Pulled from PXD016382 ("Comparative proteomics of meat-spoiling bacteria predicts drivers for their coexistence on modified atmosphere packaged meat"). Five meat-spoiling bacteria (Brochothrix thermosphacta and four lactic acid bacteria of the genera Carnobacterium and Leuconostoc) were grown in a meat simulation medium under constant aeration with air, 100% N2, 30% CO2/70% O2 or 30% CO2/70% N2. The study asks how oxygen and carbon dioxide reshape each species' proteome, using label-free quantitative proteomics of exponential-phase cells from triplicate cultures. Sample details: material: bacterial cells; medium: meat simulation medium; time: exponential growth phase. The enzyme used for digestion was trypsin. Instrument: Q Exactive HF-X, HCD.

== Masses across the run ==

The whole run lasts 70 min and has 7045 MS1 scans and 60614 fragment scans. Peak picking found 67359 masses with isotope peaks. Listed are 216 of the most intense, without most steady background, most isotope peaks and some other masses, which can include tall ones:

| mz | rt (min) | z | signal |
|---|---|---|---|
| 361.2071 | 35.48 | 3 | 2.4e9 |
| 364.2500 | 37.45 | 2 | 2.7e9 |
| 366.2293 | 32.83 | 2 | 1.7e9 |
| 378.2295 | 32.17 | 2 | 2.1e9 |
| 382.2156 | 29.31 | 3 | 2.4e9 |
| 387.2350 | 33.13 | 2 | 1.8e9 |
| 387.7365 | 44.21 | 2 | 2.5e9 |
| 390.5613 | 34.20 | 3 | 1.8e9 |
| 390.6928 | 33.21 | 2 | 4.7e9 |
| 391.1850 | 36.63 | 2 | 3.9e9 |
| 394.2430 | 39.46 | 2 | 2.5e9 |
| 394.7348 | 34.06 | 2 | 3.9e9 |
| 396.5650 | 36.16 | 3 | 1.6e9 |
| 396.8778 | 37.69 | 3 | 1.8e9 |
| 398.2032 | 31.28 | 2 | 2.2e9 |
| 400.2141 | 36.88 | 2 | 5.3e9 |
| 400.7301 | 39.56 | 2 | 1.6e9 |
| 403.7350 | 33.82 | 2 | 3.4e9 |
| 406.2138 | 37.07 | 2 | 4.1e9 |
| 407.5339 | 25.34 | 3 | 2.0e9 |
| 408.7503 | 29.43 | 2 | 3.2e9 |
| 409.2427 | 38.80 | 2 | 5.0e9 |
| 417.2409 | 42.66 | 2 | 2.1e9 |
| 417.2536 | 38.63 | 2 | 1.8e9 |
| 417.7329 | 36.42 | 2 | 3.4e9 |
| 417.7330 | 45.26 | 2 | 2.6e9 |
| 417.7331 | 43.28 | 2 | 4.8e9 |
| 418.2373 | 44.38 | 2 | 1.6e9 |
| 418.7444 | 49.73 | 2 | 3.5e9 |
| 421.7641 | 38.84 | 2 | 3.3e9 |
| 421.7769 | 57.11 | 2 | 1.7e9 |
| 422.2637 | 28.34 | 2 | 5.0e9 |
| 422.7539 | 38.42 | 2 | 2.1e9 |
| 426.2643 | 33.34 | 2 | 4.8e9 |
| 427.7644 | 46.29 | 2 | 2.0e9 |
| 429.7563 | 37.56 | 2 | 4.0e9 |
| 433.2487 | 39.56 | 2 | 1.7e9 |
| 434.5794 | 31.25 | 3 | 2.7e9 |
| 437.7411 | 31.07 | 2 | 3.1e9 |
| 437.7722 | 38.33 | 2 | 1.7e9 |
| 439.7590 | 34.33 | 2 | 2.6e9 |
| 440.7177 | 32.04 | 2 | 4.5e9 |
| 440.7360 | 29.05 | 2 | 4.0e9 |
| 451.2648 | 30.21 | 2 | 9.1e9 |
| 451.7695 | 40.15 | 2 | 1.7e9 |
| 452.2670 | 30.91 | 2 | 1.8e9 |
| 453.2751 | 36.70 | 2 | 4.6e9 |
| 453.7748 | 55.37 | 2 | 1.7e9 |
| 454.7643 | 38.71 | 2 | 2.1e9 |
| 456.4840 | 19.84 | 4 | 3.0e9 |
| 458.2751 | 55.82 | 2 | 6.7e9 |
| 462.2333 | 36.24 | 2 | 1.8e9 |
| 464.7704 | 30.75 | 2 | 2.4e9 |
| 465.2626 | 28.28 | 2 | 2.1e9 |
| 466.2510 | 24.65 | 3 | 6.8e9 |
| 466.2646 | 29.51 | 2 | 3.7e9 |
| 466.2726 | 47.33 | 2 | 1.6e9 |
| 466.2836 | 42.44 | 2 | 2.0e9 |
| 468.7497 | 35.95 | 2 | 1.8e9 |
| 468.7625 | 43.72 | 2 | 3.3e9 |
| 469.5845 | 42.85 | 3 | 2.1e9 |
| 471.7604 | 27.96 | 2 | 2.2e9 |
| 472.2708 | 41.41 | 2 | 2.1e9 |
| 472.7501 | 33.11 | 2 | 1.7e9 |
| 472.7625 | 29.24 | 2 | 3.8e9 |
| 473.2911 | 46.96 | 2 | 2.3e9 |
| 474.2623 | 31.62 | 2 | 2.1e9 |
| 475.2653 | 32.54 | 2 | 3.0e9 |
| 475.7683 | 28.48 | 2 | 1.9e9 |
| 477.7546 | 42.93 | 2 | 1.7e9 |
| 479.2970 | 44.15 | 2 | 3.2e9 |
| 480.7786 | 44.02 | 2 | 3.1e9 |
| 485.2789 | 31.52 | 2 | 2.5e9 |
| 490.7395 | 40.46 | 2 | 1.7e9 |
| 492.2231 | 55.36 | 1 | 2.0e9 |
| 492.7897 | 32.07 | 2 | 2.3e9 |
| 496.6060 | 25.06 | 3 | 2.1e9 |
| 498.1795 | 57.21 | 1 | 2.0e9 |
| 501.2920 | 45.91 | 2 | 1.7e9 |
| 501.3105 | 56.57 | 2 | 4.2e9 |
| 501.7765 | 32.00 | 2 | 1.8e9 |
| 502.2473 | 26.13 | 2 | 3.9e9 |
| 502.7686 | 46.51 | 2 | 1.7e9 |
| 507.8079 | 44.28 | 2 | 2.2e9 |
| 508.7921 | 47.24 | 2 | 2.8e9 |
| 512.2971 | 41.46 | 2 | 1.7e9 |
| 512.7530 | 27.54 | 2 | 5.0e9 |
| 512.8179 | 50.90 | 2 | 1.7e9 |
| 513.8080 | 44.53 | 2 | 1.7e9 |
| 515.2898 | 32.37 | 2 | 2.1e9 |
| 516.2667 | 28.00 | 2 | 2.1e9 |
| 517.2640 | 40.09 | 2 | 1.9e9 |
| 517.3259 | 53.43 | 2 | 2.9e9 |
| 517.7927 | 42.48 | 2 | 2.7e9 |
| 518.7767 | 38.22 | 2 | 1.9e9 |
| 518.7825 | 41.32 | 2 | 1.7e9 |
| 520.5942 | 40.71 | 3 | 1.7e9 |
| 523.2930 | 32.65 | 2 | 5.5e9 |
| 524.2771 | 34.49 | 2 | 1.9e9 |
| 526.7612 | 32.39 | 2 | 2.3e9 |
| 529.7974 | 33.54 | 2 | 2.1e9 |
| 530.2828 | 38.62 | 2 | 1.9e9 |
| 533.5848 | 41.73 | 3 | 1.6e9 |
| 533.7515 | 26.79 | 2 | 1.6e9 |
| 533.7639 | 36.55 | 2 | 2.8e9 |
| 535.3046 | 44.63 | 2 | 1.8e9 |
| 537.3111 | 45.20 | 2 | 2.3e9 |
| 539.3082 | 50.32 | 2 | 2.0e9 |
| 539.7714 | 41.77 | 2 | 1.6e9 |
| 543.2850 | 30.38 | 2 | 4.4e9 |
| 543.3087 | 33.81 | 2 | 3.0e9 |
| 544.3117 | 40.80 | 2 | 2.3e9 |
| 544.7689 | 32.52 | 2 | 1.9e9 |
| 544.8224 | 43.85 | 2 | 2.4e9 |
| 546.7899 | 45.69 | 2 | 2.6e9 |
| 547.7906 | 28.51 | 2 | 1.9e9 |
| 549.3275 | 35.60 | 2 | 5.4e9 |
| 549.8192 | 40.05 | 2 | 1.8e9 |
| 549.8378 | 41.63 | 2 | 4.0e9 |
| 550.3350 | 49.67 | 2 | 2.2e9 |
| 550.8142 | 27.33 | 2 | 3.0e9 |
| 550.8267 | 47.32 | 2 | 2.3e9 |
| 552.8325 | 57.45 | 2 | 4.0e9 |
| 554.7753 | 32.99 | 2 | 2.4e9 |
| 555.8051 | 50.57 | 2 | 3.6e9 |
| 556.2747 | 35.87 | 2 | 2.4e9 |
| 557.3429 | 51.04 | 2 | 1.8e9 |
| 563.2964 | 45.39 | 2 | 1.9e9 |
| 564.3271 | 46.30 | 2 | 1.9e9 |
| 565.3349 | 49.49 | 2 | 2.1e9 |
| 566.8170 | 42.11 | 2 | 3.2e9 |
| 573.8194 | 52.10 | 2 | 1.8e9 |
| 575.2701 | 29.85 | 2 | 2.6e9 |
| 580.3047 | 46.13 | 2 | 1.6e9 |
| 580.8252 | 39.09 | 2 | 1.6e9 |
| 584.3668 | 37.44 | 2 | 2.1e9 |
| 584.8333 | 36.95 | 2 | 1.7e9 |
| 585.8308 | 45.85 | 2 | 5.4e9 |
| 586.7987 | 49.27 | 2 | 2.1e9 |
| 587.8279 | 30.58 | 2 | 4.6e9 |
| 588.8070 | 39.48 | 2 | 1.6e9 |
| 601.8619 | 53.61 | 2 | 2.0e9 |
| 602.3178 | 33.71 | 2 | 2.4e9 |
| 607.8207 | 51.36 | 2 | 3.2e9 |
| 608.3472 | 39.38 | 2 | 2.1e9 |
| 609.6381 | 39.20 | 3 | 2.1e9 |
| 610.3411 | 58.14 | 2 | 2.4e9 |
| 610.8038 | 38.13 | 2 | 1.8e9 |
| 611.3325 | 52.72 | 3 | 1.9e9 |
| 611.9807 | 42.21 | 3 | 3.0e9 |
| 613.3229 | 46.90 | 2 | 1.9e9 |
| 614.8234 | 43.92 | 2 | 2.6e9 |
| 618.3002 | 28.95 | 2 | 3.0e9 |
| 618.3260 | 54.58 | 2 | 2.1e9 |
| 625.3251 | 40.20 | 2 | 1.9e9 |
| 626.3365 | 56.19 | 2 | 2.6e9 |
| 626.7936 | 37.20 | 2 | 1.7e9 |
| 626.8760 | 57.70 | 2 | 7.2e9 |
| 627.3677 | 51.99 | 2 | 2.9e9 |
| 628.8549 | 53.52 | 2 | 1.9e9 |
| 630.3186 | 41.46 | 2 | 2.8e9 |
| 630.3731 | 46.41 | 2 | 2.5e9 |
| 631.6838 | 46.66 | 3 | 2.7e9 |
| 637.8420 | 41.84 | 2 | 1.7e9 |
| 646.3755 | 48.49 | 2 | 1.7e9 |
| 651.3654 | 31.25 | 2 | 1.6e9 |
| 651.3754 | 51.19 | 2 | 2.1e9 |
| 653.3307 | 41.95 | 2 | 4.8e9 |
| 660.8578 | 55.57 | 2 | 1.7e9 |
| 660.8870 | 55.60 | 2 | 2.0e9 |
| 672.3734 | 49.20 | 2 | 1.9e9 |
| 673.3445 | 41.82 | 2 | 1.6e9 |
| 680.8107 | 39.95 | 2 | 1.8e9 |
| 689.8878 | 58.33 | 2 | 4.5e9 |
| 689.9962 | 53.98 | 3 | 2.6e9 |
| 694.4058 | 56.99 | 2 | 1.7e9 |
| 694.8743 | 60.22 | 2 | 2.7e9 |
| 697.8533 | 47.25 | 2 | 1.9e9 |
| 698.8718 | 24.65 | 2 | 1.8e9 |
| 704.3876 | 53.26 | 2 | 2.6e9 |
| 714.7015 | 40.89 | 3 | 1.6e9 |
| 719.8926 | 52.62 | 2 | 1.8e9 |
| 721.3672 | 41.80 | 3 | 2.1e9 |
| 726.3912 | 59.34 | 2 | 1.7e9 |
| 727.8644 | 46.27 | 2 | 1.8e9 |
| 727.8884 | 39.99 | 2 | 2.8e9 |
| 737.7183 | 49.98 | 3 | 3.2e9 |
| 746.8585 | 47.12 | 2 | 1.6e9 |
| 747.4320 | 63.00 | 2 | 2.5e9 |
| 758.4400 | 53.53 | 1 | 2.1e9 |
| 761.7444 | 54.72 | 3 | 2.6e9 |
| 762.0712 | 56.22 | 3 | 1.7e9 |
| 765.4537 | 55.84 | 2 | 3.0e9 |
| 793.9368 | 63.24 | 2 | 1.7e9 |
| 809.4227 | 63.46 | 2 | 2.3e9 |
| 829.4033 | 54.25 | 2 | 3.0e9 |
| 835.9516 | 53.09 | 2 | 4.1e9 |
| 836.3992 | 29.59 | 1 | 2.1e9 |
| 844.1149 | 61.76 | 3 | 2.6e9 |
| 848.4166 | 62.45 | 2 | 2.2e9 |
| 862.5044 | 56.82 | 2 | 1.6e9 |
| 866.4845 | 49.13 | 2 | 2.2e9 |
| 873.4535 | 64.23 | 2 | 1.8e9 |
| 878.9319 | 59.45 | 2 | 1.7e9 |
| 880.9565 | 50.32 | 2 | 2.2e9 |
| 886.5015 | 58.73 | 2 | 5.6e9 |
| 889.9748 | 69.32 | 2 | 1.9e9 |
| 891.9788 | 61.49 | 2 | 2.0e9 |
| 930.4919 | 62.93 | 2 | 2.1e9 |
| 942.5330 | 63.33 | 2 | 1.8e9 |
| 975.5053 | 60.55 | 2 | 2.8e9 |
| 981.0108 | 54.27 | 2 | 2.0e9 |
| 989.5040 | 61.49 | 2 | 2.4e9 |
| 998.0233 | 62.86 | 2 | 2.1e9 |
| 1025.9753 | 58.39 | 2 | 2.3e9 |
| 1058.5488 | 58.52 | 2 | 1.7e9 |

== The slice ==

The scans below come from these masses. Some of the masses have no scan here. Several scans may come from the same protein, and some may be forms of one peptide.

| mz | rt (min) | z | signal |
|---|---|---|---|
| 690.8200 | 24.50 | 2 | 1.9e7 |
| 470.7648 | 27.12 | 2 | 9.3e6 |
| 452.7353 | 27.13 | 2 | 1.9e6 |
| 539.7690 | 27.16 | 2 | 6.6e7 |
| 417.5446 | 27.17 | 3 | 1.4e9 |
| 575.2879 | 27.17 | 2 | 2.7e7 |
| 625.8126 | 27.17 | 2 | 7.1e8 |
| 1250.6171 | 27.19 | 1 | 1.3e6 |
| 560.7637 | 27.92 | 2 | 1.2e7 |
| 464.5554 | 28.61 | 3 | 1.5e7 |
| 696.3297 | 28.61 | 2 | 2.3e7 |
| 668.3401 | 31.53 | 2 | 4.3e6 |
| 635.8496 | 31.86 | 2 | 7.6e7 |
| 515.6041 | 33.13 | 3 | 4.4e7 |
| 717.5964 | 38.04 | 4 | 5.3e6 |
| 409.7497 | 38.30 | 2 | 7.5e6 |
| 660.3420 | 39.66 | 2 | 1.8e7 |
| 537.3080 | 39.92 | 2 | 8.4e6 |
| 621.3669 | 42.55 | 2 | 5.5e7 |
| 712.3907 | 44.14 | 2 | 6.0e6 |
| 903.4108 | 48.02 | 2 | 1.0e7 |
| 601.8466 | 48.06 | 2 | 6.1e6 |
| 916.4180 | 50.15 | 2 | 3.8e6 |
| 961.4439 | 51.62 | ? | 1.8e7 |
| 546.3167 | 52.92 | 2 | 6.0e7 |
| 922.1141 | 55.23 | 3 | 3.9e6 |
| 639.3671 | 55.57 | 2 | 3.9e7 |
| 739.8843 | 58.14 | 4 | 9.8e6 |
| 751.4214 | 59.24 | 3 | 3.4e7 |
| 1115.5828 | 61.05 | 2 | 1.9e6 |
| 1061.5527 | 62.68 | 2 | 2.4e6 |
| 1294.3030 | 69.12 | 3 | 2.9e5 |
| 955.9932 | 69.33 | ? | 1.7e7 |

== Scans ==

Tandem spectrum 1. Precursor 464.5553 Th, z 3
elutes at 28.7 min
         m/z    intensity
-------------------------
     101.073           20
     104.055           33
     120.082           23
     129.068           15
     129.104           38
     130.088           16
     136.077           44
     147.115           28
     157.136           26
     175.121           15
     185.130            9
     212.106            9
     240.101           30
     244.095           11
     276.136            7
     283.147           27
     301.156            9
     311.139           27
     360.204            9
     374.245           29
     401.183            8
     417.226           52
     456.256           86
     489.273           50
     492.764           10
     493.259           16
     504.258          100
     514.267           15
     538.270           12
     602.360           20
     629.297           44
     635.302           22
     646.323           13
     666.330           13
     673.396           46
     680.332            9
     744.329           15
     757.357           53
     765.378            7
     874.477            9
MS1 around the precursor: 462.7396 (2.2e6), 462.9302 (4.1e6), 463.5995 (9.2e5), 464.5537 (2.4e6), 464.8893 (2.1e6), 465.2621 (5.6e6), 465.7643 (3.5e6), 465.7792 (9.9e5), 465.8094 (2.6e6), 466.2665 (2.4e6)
Plausible peptides:
  DRELDQMSGGQR (firm, 99%)
Source protein: ABC-F family ATP-binding cassette domain-containing protein (KIJ12_05520, A0A9Q3SYX3)
What each peak is:
175.121: y1
360.204: y3
417.226: y4
504.258: y5
635.302: y6
401.183: b3
514.267: b4
629.297: b5
757.357: b6
101.073: imm Q
104.055: imm M
Likely interfering peptide: QQAIDAGVK (2+), giving y1 147.115, y4 374.245, y5 489.273, y6 602.360, y7 673.396

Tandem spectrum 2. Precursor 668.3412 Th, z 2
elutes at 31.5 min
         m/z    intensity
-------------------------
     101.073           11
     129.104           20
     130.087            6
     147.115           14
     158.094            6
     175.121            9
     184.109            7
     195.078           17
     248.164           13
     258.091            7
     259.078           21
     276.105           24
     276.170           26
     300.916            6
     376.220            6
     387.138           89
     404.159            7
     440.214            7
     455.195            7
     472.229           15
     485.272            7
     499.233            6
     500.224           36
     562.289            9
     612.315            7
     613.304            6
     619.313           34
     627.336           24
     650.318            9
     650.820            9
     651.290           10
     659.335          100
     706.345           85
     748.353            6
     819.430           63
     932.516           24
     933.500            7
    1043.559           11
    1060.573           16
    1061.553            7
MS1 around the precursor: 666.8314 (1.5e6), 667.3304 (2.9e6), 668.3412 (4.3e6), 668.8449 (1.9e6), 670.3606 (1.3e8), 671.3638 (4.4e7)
Plausible peptides:
  QM(+15.99)QLLSGGEQTK (firm, 99%)
Source protein: ABC-F family ATP-binding cassette domain-containing protein (KIJ12_05520, A0A9Q3SYX3)
What each peak is:
147.115: y1
248.164: y2
376.220: y3
562.289: y5
619.313: y6
706.345: y7
819.430: y8
932.516: y9
1060.573: y10
276.105: b2
129.104: y1-H2O
130.087: y1-NH3
1043.559: y10-NH3
258.091: b2-H2O
259.078: b2-NH3
387.138: b3-NH3
500.224: b4-NH3
613.304: b5-NH3
101.073: a1
659.335: precursor-H2O^2+

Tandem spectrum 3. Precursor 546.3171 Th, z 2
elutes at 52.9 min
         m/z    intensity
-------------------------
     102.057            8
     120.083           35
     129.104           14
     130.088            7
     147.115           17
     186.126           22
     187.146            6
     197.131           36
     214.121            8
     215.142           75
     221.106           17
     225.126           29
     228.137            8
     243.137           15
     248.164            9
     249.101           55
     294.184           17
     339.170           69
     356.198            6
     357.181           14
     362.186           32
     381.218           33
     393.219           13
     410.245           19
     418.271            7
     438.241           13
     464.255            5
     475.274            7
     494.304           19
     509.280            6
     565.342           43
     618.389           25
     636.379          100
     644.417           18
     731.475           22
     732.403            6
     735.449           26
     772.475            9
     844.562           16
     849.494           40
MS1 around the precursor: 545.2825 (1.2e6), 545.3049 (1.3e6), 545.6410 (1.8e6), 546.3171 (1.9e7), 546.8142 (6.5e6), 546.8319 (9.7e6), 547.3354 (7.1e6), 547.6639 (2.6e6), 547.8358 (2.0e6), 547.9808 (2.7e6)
Plausible peptides:
  ELNVAALSFK (firm, 99%)
Source protein: ABC-F family ATP-binding cassette domain-containing protein (KIJ12_05520, A0A9Q3SYX3)
What each peak is:
147.115: y1
294.184: y2
381.218: y3
494.304: y4
565.342: y5
636.379: y6
735.449: y7
849.494: y8
243.137: b2
357.181: b3
129.104: y1-H2O
130.088: y1-NH3
225.126: b2-H2O
339.170: b3-H2O
438.241: b4-H2O
509.280: b5-H2O
102.057: a1
215.142: a2
186.126: int(NV-CO)
214.121: int(NV)
228.137: int(LN)
356.198: int(NVAA)
120.083: imm F

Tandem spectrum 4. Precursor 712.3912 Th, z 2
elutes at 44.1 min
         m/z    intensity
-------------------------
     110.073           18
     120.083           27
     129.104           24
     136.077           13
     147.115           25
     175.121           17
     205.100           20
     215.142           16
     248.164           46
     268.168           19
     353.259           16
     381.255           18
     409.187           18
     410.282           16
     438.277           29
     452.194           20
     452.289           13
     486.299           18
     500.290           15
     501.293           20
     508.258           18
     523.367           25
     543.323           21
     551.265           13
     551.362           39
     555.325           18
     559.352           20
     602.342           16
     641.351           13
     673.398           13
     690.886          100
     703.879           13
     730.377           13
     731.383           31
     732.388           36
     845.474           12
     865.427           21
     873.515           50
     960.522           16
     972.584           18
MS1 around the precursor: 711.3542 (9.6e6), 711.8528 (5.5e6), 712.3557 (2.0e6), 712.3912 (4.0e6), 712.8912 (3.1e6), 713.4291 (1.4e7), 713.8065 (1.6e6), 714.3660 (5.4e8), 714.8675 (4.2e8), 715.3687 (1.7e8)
Plausible peptides: no confident match

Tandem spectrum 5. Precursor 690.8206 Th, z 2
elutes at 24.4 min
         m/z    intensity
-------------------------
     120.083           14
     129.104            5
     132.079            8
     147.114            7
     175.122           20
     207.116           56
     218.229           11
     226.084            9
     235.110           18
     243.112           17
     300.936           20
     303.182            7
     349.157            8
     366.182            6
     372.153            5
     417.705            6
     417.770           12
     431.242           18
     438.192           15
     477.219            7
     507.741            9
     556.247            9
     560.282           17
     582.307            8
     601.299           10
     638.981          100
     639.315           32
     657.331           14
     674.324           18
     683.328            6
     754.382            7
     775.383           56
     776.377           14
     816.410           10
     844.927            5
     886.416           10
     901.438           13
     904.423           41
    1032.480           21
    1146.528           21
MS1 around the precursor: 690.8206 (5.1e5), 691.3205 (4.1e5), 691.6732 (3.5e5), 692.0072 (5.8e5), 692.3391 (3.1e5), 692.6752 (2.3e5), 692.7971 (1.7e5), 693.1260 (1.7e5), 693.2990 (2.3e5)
Plausible peptides:
  SFNQETNEQQR (firm, 99%)
Source protein: ABC transporter ATP-binding protein (C122C_0972, A0A9Q3XT61)
What each peak is:
175.122: y1
303.182: y2
431.242: y3
560.282: y4
674.324: y5
775.383: y6
904.423: y7
1032.480: y8
1146.528: y9
235.110: b2
349.157: b3
477.219: b4
886.416: y7-H2O
507.741: y8-H2O^2+
207.116: a2
243.112: int(NQ)
372.153: int(NQE)
120.083: imm F

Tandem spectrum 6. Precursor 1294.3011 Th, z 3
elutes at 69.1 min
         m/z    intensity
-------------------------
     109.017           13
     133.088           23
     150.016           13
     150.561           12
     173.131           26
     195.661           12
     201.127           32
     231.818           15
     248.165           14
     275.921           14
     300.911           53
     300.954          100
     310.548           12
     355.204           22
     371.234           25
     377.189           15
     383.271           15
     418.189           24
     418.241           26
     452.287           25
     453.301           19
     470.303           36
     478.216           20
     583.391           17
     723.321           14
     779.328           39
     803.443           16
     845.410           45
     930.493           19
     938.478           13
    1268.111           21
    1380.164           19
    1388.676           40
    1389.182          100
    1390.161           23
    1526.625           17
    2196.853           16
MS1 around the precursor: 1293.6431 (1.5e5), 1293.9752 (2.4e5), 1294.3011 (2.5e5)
Plausible peptides:
  SILGVIPALHGEAEFSPSAVVN(+0.98)YFDQDLEWDDDTK as its M+2 isotope (speculative, 35%)
  SILGVIPALHGEAEFSPSAVVNYFDQDLEWDDDTK as its M+3 isotope (speculative, 20%)
  something unlisted (tentative, 45%)
A deamidated peptide is hard to tell from a heavier isotope of the unmodified one.
Source protein: ABC-F family ATP-binding cassette domain-containing protein (KIJ12_05520, A0A9Q3SYX3), if the peptide is right
What each peak is, assuming the first:
248.165: y2
478.216: y4
779.328: y6
1526.625: y12
201.127: b2
371.234: b4
470.303: b5
583.391: b6
452.287: b5-H2O
173.131: a2
355.204: int(PSAV)
383.271: int(ILGV)

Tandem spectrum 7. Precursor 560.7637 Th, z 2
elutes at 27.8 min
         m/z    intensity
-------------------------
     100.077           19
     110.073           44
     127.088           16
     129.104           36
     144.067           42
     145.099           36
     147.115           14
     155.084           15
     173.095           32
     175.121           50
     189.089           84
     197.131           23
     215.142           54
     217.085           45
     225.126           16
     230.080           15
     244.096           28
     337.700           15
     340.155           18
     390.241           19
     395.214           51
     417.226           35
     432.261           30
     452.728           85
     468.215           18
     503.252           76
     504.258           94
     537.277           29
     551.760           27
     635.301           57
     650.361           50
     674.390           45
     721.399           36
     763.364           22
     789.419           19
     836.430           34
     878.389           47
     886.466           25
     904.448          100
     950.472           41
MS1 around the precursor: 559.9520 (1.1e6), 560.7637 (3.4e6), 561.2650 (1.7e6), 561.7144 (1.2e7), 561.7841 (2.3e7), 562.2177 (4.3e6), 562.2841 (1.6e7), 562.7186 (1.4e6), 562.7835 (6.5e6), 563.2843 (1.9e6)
Compared with scan 1, the neutral mass is about 271.13 Da lighter. Shared peaks include scan 1's y1, y4, y5 and y6.
Plausible peptides:
  ELDQMSGGQR (firm, 99%)
Source protein: ABC-F family ATP-binding cassette domain-containing protein (KIJ12_05520, A0A9Q3SYX3)
What each peak is:
175.121: y1
417.226: y4
504.258: y5
635.301: y6
763.364: y7
878.389: y8
225.126: b2-H2O
340.155: b3-H2O
468.215: b4-H2O
215.142: a2
551.760: precursor-H2O^2+

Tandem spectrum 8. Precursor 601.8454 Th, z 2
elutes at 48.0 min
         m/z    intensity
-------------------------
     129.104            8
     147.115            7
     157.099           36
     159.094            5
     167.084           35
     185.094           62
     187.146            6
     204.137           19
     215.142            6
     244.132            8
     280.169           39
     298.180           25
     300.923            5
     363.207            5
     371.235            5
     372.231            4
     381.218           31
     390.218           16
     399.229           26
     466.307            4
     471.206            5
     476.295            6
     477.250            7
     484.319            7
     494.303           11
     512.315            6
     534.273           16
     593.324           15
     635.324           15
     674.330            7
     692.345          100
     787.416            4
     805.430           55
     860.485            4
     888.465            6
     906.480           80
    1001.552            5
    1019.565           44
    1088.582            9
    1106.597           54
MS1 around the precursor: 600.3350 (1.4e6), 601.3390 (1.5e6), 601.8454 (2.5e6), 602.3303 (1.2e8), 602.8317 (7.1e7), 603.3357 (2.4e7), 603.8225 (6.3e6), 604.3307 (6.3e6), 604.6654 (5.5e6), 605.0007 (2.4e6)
Plausible peptides:
  SGVVELSGVIDK (good, 90%)
Source protein: Alpha/beta hydrolase (KIJ12_05245, A0A9Q3SXA3)
What each peak is:
147.115: y1
860.485: y8
244.132: b3
593.324: precursor-NH3^2+

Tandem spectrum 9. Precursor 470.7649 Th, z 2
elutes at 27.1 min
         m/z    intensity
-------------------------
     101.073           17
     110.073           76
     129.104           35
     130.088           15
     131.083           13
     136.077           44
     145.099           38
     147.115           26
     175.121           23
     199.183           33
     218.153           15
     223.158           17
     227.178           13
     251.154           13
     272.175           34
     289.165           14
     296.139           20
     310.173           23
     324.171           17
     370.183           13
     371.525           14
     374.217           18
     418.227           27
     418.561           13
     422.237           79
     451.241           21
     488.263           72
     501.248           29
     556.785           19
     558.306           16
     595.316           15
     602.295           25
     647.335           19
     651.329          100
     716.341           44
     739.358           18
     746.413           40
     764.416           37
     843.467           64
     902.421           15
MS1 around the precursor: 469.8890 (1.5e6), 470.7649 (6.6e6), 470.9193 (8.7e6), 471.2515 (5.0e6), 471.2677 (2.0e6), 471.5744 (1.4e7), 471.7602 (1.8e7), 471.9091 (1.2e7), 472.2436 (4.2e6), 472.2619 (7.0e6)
Plausible peptides:
  PPSEALQAK (firm, 99%)
Source protein: ABC-F family ATP-binding cassette domain-containing protein (KIJ12_05520, A0A9Q3SYX3)
What each peak is:
147.115: y1
218.153: y2
746.413: y7
843.467: y8
422.237: y8^2+
595.316: b6
129.104: y1-H2O
130.088: y1-NH3
101.073: imm Q

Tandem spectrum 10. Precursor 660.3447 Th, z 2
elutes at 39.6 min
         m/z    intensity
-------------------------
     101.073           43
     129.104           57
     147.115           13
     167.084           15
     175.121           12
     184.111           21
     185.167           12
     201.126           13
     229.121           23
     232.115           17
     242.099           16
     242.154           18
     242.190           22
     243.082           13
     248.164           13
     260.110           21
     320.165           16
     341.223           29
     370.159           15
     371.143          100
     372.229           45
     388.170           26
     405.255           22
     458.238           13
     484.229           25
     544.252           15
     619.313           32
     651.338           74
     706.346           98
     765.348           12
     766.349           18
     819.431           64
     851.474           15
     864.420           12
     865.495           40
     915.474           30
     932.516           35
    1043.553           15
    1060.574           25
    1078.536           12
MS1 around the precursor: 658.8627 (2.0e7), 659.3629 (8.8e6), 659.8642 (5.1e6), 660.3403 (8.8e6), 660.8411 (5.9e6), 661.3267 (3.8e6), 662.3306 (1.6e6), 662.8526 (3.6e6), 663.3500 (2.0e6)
Relative to scan 2, this peptide measures about 15.99 Da lighter. The peaks in common include scan 2's y1, y2, y6, y7, y8, y9 and y10. Moved by the same mass: that scan's b2 to 260.110.
Plausible peptides:
  QMQLLSGGEQTK (firm, 99%)
Source protein: ABC-F family ATP-binding cassette domain-containing protein (KIJ12_05520, A0A9Q3SYX3)
What each peak is:
147.115: y1
248.164: y2
619.313: y6
706.346: y7
819.431: y8
932.516: y9
1060.574: y10
260.110: b2
388.170: b3
129.104: y1-H2O
1043.553: y10-NH3
242.099: b2-H2O
243.082: b2-NH3
370.159: b3-H2O
371.143: b3-NH3
484.229: b4-NH3
101.073: a1
232.115: a2
651.338: precursor-H2O^2+
201.126: int(LS)
242.154: int(QL)
Likely interfering peptide: IKYPM(+15.99)LADPAGK (2+), giving b2 242.190, y4 372.229, b3 405.255, y9 915.474, y10 1078.536

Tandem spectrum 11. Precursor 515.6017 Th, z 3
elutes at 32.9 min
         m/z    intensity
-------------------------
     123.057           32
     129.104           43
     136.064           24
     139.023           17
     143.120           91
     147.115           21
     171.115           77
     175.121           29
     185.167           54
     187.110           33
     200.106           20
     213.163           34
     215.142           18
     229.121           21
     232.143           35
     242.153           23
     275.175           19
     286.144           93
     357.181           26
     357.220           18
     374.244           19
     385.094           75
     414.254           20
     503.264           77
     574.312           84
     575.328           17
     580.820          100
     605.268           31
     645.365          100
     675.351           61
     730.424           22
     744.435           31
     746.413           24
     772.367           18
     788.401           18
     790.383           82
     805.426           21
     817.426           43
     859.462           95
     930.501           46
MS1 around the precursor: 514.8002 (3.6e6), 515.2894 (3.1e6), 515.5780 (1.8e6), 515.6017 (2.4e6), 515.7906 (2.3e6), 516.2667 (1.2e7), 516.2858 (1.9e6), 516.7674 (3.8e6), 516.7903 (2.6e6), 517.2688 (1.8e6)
Plausible peptides:
  M(+15.99)DKVDPPSEALQAK (tentative, 60%)
  something unlisted (tentative, 40%)
Source protein: ABC-F family ATP-binding cassette domain-containing protein (KIJ12_05520, A0A9Q3SYX3), if the peptide is right
What each peak is:
147.115: y1
746.413: y7
605.268: b5

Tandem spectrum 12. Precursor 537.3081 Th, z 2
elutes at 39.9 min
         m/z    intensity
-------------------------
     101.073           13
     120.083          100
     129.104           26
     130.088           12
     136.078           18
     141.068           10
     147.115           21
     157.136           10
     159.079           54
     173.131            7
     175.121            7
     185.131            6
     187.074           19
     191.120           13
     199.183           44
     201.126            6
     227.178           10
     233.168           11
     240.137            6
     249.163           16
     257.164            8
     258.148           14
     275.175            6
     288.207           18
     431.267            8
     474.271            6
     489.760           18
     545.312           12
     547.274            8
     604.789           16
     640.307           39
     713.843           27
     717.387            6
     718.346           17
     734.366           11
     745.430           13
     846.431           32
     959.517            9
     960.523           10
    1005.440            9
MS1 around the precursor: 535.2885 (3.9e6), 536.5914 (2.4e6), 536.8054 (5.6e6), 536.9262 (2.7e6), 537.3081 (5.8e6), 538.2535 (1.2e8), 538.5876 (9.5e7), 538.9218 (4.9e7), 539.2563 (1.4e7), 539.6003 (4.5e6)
Plausible peptides:
  ISQSIAADIR (good, 90%)
Source protein: ABC transporter ATP-binding protein (C122C_0972, A0A9Q3XT61)
What each peak is:
175.121: y1
288.207: y2
474.271: y4
545.312: y5
745.430: y7
960.523: y9
201.126: b2
173.131: a2
101.073: imm Q

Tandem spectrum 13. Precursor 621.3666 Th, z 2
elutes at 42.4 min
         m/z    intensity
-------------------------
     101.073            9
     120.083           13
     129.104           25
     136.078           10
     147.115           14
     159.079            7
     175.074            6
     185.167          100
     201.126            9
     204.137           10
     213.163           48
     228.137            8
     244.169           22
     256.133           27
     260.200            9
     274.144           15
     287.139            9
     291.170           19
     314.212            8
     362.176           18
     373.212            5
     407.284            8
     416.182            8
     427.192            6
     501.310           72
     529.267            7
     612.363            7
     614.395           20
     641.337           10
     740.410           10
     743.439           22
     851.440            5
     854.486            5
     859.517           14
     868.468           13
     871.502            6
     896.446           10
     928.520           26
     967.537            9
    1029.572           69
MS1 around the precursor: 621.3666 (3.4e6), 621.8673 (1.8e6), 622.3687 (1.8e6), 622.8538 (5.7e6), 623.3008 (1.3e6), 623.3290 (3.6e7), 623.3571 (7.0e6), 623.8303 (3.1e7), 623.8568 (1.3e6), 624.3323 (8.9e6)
Plausible peptides:
  IVTGQELPLSGK (firm, 99%)
Source protein: ABC-F family ATP-binding cassette domain-containing protein (KIJ12_05520, A0A9Q3SYX3)
What each peak is:
147.115: y1
204.137: y2
291.170: y3
501.310: y5
614.395: y6
743.439: y7
871.502: y8
928.520: y9
1029.572: y10
213.163: b2
314.212: b3
129.104: y1-H2O
274.144: y3-NH3
185.167: a2
612.363: precursor-H2O^2+
159.079: int(TG)
201.126: int(VT)
287.139: int(TGQ)
416.182: int(TGQE)
101.073: imm Q

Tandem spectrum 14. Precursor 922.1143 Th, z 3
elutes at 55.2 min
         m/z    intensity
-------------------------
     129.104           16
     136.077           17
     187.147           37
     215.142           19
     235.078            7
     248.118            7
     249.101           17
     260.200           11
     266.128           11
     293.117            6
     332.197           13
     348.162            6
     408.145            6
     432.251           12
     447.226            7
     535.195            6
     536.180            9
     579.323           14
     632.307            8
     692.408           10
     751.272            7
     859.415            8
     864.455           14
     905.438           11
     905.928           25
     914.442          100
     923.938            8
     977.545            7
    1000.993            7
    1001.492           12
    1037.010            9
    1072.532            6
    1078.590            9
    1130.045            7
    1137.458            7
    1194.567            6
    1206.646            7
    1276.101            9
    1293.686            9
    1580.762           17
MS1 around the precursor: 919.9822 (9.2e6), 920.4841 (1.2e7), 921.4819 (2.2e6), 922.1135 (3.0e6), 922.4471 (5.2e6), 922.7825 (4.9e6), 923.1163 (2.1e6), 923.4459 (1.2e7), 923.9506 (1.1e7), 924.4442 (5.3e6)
Plausible peptides:
  TLYEDAAFELQQGEHMGIVGQN(+0.98)GAGK (tentative, 60%)
  something unlisted (tentative, 40%)
Source protein: ABC-F family ATP-binding cassette domain-containing protein (KIJ12_05520, A0A9Q3SYX3), if the peptide is right
What each peak is:
332.197: y4
447.226: y5
632.307: y7
1000.993: y19^2+
215.142: b2
129.104: y1-H2O
187.147: a2
348.162: int(AFE)
408.145: int(YED)
136.077: imm Y
1001.492: y19^2+ iso1

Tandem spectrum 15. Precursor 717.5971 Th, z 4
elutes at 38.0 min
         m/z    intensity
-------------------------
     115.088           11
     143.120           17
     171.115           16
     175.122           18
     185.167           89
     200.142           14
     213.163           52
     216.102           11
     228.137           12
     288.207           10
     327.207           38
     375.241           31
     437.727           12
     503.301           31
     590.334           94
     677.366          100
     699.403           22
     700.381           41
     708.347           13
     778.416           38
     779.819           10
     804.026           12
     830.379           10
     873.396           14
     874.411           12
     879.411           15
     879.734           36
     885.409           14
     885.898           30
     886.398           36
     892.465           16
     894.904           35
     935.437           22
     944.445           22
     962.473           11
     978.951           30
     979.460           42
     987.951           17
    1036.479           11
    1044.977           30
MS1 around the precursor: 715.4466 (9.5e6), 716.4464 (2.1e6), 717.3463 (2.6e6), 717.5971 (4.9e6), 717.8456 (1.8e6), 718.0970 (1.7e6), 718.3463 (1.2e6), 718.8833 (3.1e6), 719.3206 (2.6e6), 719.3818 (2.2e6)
Plausible peptides:
  VLNIYGDRDDGSHSDGSVSNTSSQSLR as its M+1 isotope (good, 90%)
Source protein: Alpha/beta hydrolase (KIJ12_05245, A0A9Q3SXA3)
What each peak is:
175.122: y1
288.207: y2
375.241: y3
503.301: y4
590.334: y5
677.366: y6
778.416: y7
892.465: y8
885.409: y25^3+
213.163: b2
327.207: b3
894.904: b17^2+
944.445: b18^2+
987.951: b19^2+
1044.977: b20^2+
437.727: y8-H2O^2+
962.473: y9-NH3
885.898: b17-H2O^2+
886.398: b17-NH3^2+
935.437: b18-H2O^2+
978.951: b19-H2O^2+
185.167: a2
200.142: int(LN-CO)
216.102: int(NT)
228.137: int(LN)
979.460: b19-H2O^2+ iso1

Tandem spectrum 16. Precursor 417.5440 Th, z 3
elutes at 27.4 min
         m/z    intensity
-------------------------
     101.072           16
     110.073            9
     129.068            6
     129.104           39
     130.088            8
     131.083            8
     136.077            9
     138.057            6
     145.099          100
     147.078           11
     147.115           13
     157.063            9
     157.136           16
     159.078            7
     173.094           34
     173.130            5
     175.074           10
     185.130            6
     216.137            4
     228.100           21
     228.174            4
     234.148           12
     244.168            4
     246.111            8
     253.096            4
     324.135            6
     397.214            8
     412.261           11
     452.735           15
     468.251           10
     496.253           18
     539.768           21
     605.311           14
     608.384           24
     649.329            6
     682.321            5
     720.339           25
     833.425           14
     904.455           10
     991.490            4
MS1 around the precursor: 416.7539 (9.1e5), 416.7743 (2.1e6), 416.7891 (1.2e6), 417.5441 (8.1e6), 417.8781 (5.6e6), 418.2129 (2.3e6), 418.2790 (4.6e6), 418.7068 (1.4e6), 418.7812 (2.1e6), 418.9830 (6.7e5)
Plausible peptides:
  TASSAIDHAYSK (firm, 99%)
Source protein: Small ribosomal subunit protein bS20 (rpsT, A0A9Q3SU97)
What each peak is:
147.115: y1
234.148: y2
397.214: y3
468.251: y4
605.311: y5
720.339: y6
833.425: y7
904.455: y8
452.735: y8^2+
991.490: y9
496.253: y9^2+
539.768: y10^2+
173.094: b2
129.104: y1-H2O
130.088: y1-NH3
216.137: y2-H2O
145.099: a2
131.083: int(AS-CO)
147.078: int(SS-CO)
157.063: int(SS-H2O)
157.136: int(AI-CO)
159.078: int(AS)
175.074: int(SS)
185.130: int(AI)
228.100: int(ASS-H2O)
246.111: int(ASS)
253.096: int(DH)
324.135: int(DHA)
110.073: imm H
136.077: imm Y

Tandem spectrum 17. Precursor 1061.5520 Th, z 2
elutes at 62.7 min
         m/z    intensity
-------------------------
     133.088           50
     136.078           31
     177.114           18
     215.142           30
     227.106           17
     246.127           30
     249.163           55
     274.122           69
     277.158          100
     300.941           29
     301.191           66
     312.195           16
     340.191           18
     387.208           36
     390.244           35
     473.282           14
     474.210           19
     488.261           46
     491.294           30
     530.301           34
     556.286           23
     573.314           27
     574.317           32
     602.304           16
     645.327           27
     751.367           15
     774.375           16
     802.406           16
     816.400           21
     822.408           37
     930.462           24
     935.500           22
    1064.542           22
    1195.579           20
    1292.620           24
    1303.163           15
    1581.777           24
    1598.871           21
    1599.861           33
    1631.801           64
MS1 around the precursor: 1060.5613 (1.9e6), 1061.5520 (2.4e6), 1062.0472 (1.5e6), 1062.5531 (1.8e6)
Plausible peptides: unidentified

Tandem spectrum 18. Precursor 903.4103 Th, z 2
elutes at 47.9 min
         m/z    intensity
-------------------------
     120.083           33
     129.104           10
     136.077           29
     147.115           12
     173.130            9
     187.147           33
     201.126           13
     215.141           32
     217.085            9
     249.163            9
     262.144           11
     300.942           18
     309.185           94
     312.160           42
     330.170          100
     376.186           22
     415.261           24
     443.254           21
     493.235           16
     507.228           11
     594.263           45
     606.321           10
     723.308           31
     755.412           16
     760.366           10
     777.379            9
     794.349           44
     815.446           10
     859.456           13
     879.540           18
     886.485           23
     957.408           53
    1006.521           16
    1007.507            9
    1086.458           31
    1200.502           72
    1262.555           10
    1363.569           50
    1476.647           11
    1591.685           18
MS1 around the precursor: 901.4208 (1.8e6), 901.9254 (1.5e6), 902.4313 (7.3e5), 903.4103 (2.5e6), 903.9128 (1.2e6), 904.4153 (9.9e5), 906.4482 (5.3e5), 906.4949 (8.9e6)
Plausible peptides:
  ITDLYNEYAESMNDK (firm, 99%)
Source protein: ABC-F family ATP-binding cassette domain-containing protein (KIJ12_05520, A0A9Q3SYX3)
What each peak is:
147.115: y1
262.144: y2
376.186: y3
507.228: y4
594.263: y5
723.308: y6
794.349: y7
957.408: y8
1086.458: y9
1200.502: y10
1363.569: y11
1476.647: y12
1591.685: y13
215.141: b2
330.170: b3
443.254: b4
606.321: b5
129.104: y1-H2O
312.160: b3-H2O
187.147: a2
415.261: a4
217.085: int(TD)
493.235: int(TDLY)
136.077: imm Y

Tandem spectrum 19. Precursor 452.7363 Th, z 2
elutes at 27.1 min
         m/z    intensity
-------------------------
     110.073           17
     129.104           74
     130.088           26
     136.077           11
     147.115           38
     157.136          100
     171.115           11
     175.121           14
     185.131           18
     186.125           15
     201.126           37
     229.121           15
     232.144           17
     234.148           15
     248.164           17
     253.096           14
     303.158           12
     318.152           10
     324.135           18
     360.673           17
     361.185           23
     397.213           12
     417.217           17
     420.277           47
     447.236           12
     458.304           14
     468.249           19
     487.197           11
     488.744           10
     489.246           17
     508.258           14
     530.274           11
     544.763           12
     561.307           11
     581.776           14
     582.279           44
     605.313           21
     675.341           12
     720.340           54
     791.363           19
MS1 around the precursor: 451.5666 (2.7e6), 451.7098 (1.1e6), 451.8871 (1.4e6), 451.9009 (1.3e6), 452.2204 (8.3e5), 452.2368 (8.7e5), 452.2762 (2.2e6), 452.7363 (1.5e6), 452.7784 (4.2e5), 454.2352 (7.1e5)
Relative to scan 16, this peptide measures about 346.15 Da lighter. Recurring here: that scan's y1, y2, y3, y4, y5 and y6.
Plausible peptides:
  AIDHAYSK (firm, 99%)
Source protein: Small ribosomal subunit protein bS20 (rpsT, A0A9Q3SU97)
What each peak is:
147.115: y1
234.148: y2
397.213: y3
468.249: y4
605.313: y5
303.158: y5^2+
720.340: y6
360.673: y6^2+
417.217: y7^2+
185.131: b2
508.258: b5
129.104: y1-H2O
130.088: y1-NH3
157.136: a2
201.126: int(ID-CO)
229.121: int(ID)
253.096: int(DH)
324.135: int(DHA)
487.197: int(DHAY)
110.073: imm H
136.077: imm Y

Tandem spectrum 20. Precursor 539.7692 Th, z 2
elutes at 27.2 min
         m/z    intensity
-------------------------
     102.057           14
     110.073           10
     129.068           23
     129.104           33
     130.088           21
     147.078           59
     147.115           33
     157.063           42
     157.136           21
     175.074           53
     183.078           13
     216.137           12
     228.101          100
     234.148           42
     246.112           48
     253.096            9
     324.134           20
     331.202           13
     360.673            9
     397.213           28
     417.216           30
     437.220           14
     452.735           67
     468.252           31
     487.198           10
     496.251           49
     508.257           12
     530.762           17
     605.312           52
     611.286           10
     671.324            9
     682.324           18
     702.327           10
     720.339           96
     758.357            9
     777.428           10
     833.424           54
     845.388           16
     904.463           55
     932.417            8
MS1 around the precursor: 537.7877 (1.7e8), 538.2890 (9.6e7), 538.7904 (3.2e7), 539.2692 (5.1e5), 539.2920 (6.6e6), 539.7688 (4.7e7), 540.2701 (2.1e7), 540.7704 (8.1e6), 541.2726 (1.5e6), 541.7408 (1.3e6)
Relative to scan 16, the neutral mass is about 172.09 Da lighter. The two peak together, so the shorter may have broken off the longer in the ion source. Recurring here: scan 16's y3, y4, y5, y6, y7, y8, y8^2+ and y9^2+.
Plausible peptides:
  SSAIDHAYSK (firm, 99%)
Source protein: Small ribosomal subunit protein bS20 (rpsT, A0A9Q3SU97)
What each peak is:
147.115: y1
234.148: y2
397.213: y3
468.252: y4
605.312: y5
720.339: y6
360.673: y6^2+
833.424: y7
417.216: y7^2+
904.463: y8
452.735: y8^2+
496.251: y9^2+
175.074: b2
246.112: b3
611.286: b6
682.324: b7
845.388: b8
932.417: b9
129.104: y1-H2O
130.088: y1-NH3
216.137: y2-H2O
702.327: y6-H2O
157.063: b2-H2O
228.101: b3-H2O
147.078: a2
530.762: precursor-H2O^2+
253.096: int(DH)
324.134: int(DHA)
437.220: int(AIDH)
487.198: int(DHAY)
110.073: imm H

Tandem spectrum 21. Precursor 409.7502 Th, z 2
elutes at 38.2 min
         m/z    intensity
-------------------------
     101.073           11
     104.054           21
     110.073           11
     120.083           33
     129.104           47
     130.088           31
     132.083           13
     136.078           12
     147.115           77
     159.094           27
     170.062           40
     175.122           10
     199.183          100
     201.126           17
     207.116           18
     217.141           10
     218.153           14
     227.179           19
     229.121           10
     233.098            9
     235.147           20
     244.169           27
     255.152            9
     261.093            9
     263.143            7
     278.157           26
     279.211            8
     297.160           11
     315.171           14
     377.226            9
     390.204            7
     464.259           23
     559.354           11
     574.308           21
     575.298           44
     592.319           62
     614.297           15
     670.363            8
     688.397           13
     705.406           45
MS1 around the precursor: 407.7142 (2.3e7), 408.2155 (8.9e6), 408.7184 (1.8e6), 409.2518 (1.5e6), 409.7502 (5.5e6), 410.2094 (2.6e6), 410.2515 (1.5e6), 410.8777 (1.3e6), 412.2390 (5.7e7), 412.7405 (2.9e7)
Plausible peptides:
  LLQSVMK (firm, 99%)
Source protein: ABC transporter ATP-binding protein (C122C_0972, A0A9Q3XT61)
What each peak is:
147.115: y1
278.157: y2
377.226: y3
464.259: y4
592.319: y5
705.406: y6
227.179: b2
129.104: y1-H2O
130.088: y1-NH3
574.308: y5-H2O
575.298: y5-NH3
199.183: a2
297.160: int(QSV-H2O)
315.171: int(QSV)
101.073: imm Q
104.054: imm M

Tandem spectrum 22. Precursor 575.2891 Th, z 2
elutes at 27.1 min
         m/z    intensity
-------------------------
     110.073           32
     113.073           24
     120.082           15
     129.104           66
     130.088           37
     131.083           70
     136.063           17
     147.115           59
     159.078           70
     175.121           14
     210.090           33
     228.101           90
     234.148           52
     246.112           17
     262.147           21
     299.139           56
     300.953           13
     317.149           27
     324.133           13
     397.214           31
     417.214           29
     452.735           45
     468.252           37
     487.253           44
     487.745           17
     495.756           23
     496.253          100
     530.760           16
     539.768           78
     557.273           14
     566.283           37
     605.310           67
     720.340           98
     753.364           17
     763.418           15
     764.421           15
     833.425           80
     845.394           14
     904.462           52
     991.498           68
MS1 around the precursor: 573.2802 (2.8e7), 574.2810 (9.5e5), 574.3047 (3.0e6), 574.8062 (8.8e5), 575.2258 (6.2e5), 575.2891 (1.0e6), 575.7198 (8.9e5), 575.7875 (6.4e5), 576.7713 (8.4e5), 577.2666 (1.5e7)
Against scan 20, the neutral mass is about 71.04 Da heavier. The two peak together, so the shorter may have broken off the longer in the ion source. Shared peaks include that scan's y4, y5, y6, y7, y7^2+, y8, y8^2+ and y9^2+. Shifted by that mass: that scan's b2 to 246.112 (b3 here), b3 to 317.149 (b4 here), b7 to 753.364 (b8 here).
Plausible peptides:
  ASSAIDHAYSK (firm, 99%)
Source protein: Small ribosomal subunit protein bS20 (rpsT, A0A9Q3SU97)
What each peak is:
147.115: y1
234.148: y2
397.214: y3
468.252: y4
605.310: y5
720.340: y6
833.425: y7
417.214: y7^2+
904.462: y8
452.735: y8^2+
991.498: y9
496.253: y9^2+
539.768: y10^2+
159.078: b2
246.112: b3
317.149: b4
753.364: b8
129.104: y1-H2O
130.088: y1-NH3
530.760: y10-H2O^2+
228.101: b3-H2O
299.139: b4-H2O
131.083: a2
566.283: precursor-H2O^2+
324.133: int(DHA)
110.073: imm H

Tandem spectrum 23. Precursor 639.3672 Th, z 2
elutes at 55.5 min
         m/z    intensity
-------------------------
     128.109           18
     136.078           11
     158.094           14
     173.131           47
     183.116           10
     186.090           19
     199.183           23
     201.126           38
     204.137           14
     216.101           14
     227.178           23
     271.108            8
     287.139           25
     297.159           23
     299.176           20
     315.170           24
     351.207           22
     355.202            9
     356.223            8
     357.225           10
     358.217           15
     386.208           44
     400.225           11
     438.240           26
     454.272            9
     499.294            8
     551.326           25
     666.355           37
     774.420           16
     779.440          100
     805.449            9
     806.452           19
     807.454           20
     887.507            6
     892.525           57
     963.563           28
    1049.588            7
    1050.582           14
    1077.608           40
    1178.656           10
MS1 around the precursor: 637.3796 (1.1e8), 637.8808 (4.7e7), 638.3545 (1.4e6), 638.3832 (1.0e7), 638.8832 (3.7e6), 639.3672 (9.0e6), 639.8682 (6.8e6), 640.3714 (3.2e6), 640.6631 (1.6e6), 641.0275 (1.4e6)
Plausible peptides:
  VTNAIIDLSFGK (firm, 99%)
Source protein: ABC-F family ATP-binding cassette domain-containing protein (KIJ12_05520, A0A9Q3SYX3)
What each peak is:
204.137: y2
351.207: y3
438.240: y4
551.326: y5
666.355: y6
779.440: y7
892.525: y8
963.563: y9
1077.608: y10
1178.656: y11
201.126: b2
315.170: b3
386.208: b4
499.294: b5
183.116: b2-H2O
297.159: b3-H2O
173.131: a2
158.094: int(NA-CO)
186.090: int(NA)
199.183: int(II-CO)
216.101: int(TN)
227.178: int(II)
287.139: int(TNA)
299.176: int(NAI)
400.225: int(TNAI)

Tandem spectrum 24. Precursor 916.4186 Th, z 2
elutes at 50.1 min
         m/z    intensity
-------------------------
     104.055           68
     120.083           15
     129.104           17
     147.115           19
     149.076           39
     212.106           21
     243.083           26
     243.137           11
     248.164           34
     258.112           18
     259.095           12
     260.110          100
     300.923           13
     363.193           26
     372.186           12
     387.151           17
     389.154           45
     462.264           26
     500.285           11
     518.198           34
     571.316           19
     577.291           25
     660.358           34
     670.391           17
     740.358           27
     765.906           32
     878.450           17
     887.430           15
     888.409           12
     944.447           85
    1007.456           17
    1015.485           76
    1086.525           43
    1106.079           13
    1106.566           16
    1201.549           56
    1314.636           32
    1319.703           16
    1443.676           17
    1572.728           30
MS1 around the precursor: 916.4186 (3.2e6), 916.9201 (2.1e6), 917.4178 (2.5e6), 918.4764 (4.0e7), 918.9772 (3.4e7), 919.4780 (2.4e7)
Plausible peptides:
  MQEELDAAGFYDVDTK (firm, 99%)
Source protein: ABC-F family ATP-binding cassette domain-containing protein (KIJ12_05520, A0A9Q3SYX3)
What each peak is:
147.115: y1
248.164: y2
363.193: y3
462.264: y4
577.291: y5
740.358: y6
887.430: y7
944.447: y8
1015.485: y9
1086.525: y10
1201.549: y11
1314.636: y12
1443.676: y13
1572.728: y14
260.110: b2
389.154: b3
518.198: b4
129.104: y1-H2O
243.083: b2-NH3
243.137: int(EL)
258.112: int(QE)
259.095: int(EE)
104.055: imm M
120.083: imm F

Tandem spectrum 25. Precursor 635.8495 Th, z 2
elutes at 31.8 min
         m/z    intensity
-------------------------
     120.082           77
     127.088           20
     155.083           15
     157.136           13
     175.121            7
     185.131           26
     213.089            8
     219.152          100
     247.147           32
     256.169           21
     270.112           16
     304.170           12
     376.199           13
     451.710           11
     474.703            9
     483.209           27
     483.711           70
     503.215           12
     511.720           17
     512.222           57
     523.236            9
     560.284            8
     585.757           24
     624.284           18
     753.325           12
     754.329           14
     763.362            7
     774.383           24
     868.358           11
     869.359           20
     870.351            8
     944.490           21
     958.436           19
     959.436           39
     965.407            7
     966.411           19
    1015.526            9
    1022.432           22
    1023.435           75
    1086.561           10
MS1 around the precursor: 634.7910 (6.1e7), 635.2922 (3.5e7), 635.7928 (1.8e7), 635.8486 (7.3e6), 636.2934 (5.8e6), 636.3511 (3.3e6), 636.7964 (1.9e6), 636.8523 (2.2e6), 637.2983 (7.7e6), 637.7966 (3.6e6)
Plausible peptides:
  LAAAGINAENAQK (good, 90%)
Source protein: ABC-F family ATP-binding cassette domain-containing protein (KIJ12_05520, A0A9Q3SYX3)
What each peak is:
774.383: y7
944.490: y9
1015.526: y10
1086.561: y11
185.131: b2
256.169: b3
157.136: a2
Likely interfering peptide: VFGPDETM(+15.99)SNR (2+), giving y1 175.121, b2 247.147, b3 304.170, y3 376.199, y4 523.236, y5 624.284, y6 753.325, y7 868.358, y8 965.407, y9 1022.432

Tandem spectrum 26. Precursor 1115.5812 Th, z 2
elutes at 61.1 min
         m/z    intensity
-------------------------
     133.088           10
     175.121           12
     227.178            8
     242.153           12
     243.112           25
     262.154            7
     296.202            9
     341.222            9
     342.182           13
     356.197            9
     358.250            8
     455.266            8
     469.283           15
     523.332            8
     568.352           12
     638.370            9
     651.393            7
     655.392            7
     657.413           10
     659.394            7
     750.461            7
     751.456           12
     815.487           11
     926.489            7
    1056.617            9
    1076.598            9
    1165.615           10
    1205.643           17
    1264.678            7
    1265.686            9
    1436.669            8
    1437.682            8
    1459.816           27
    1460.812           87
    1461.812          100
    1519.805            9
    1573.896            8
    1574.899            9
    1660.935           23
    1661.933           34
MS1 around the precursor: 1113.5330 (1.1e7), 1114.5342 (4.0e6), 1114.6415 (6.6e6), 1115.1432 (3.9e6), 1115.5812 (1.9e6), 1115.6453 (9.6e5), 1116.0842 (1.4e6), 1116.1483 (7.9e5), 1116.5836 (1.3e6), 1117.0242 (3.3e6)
Plausible peptides:
  IQSFSFSNIENFSAGNLVVR as its M+1 isotope (good, 90%)
Source protein: ABC transporter ATP-binding protein (C122C_0972, A0A9Q3XT61)
What each peak is:
175.121: y1
657.413: y6
815.487: y8
1076.598: y10
1205.643: y11
1519.805: y14
242.153: b2

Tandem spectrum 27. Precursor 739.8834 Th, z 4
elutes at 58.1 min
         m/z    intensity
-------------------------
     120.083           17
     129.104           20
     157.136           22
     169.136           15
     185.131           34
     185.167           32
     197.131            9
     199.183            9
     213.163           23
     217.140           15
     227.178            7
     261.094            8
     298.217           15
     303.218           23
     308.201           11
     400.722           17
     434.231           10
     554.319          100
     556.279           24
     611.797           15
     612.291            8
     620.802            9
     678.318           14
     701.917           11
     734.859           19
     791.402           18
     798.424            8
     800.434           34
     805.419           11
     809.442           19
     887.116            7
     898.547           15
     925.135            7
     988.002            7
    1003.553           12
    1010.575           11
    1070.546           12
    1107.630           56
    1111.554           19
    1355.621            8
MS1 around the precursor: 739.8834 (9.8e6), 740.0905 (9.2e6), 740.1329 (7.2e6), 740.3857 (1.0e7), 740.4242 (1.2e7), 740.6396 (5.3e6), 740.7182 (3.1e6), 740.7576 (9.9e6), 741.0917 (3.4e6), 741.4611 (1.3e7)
Plausible peptides:
  LAIMEMKPSNFLILDEPTNHLDEGTK (good, 90%)
Source protein: ABC-F family ATP-binding cassette domain-containing protein (KIJ12_05520, A0A9Q3SYX3)
What each peak is:
434.231: y4
1111.554: y10
556.279: y10^2+
620.802: y11^2+
1355.621: y12
678.318: y12^2+
734.859: y13^2+
791.402: y14^2+
1070.546: y19^2+
887.116: y23^3+
185.131: b2
298.217: b3
129.104: y1-H2O
611.797: y11-H2O^2+
612.291: y11-NH3^2+
157.136: a2
120.083: imm F

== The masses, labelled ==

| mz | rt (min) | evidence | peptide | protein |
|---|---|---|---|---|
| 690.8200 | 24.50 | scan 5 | SFNQETNEQQR | ABC transporter ATP-binding protein (A0A9Q3XT61) |
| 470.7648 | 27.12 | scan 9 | PPSEALQAK | ABC-F family ATP-binding cassette domain-containing protein (A0A9Q3SYX3) |
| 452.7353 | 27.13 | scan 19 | AIDHAYSK | rpsT |
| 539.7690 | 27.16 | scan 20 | SSAIDHAYSK | rpsT |
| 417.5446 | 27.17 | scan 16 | TASSAIDHAYSK | rpsT |
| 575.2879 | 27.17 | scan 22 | ASSAIDHAYSK | rpsT |
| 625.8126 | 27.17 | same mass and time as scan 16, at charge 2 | TASSAIDHAYSK | rpsT |
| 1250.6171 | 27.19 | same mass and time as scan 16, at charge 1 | TASSAIDHAYSK | rpsT |
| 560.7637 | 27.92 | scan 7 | ELDQMSGGQR | ABC-F family ATP-binding cassette domain-containing protein (A0A9Q3SYX3) |
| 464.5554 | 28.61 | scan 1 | DRELDQMSGGQR | ABC-F family ATP-binding cassette domain-containing protein (A0A9Q3SYX3) |
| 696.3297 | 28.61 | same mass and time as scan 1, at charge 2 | DRELDQMSGGQR | ABC-F family ATP-binding cassette domain-containing protein (A0A9Q3SYX3) |
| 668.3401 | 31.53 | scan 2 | QM(+15.99)QLLSGGEQTK | ABC-F family ATP-binding cassette domain-containing protein (A0A9Q3SYX3) |
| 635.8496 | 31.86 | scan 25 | LAAAGINAENAQK | ABC-F family ATP-binding cassette domain-containing protein (A0A9Q3SYX3) |
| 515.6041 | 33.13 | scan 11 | M(+15.99)DKVDPPSEALQAK (uncertain) | ABC-F family ATP-binding cassette domain-containing protein (A0A9Q3SYX3), if the peptide is right |
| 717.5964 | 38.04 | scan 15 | VLNIYGDRDDGSHSDGSVSNTSSQSLR as its M+1 isotope | Alpha/beta hydrolase (A0A9Q3SXA3) |
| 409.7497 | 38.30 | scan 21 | LLQSVMK | ABC transporter ATP-binding protein (A0A9Q3XT61) |
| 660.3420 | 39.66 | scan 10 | QMQLLSGGEQTK | ABC-F family ATP-binding cassette domain-containing protein (A0A9Q3SYX3) |
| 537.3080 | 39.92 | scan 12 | ISQSIAADIR | ABC transporter ATP-binding protein (A0A9Q3XT61) |
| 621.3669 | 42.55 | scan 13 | IVTGQELPLSGK | ABC-F family ATP-binding cassette domain-containing protein (A0A9Q3SYX3) |
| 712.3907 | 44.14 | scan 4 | unknown | - |
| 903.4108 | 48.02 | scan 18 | ITDLYNEYAESMNDK | ABC-F family ATP-binding cassette domain-containing protein (A0A9Q3SYX3) |
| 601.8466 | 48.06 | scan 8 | SGVVELSGVIDK | Alpha/beta hydrolase (A0A9Q3SXA3) |
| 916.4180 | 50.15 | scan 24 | MQEELDAAGFYDVDTK | ABC-F family ATP-binding cassette domain-containing protein (A0A9Q3SYX3) |
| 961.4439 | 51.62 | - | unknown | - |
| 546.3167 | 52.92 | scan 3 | ELNVAALSFK | ABC-F family ATP-binding cassette domain-containing protein (A0A9Q3SYX3) |
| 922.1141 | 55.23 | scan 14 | TLYEDAAFELQQGEHMGIVGQN(+0.98)GAGK (uncertain) | ABC-F family ATP-binding cassette domain-containing protein (A0A9Q3SYX3), if the peptide is right |
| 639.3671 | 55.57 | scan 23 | VTNAIIDLSFGK | ABC-F family ATP-binding cassette domain-containing protein (A0A9Q3SYX3) |
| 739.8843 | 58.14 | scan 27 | LAIMEMKPSNFLILDEPTNHLDEGTK | ABC-F family ATP-binding cassette domain-containing protein (A0A9Q3SYX3) |
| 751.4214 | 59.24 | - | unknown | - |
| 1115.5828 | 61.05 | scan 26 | IQSFSFSNIENFSAGNLVVR as its M+1 isotope | ABC transporter ATP-binding protein (A0A9Q3XT61) |
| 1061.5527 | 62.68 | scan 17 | unknown | - |
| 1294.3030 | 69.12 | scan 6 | SILGVIPALHGEAEFSPSAVVN(+0.98)YFDQDLEWDDDTK as its M+2 isotope (only a guess) | ABC-F family ATP-binding cassette domain-containing protein (A0A9Q3SYX3), if the peptide is right |
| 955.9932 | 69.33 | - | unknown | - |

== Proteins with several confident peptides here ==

- Scans 1, 2, 3, 7, 9, 10, 13, 18, 23, 24, 25 and 27: 11 peptides of ABC-F family ATP-binding cassette domain-containing protein (KIJ12_05520, A0A9Q3SYX3). These scans cover residues 48-59, 101-115, 123-138, 154-165, 222-233, 301-309, 422-446, 449-474 and 505-514 of its 518 residues. Scans 6, 11 and 14 may belong here too.
- Scans 5, 12, 21 and 26: 4 peptides of ABC transporter ATP-binding protein (C122C_0972, A0A9Q3XT61). These scans cover residues 35-41, 79-88, 95-114 and 206-216 of its 572 residues.
- Scans 8 and 15: 2 peptides of Alpha/beta hydrolase (KIJ12_05245, A0A9Q3SXA3). These scans cover residues 82-93 and 218-244 of its 285 residues.
- Scans 16, 19, 20 and 22: 4 peptides of Small ribosomal subunit protein bS20 (rpsT, A0A9Q3SU97). These scans cover residues 52-63 of its 83 residues.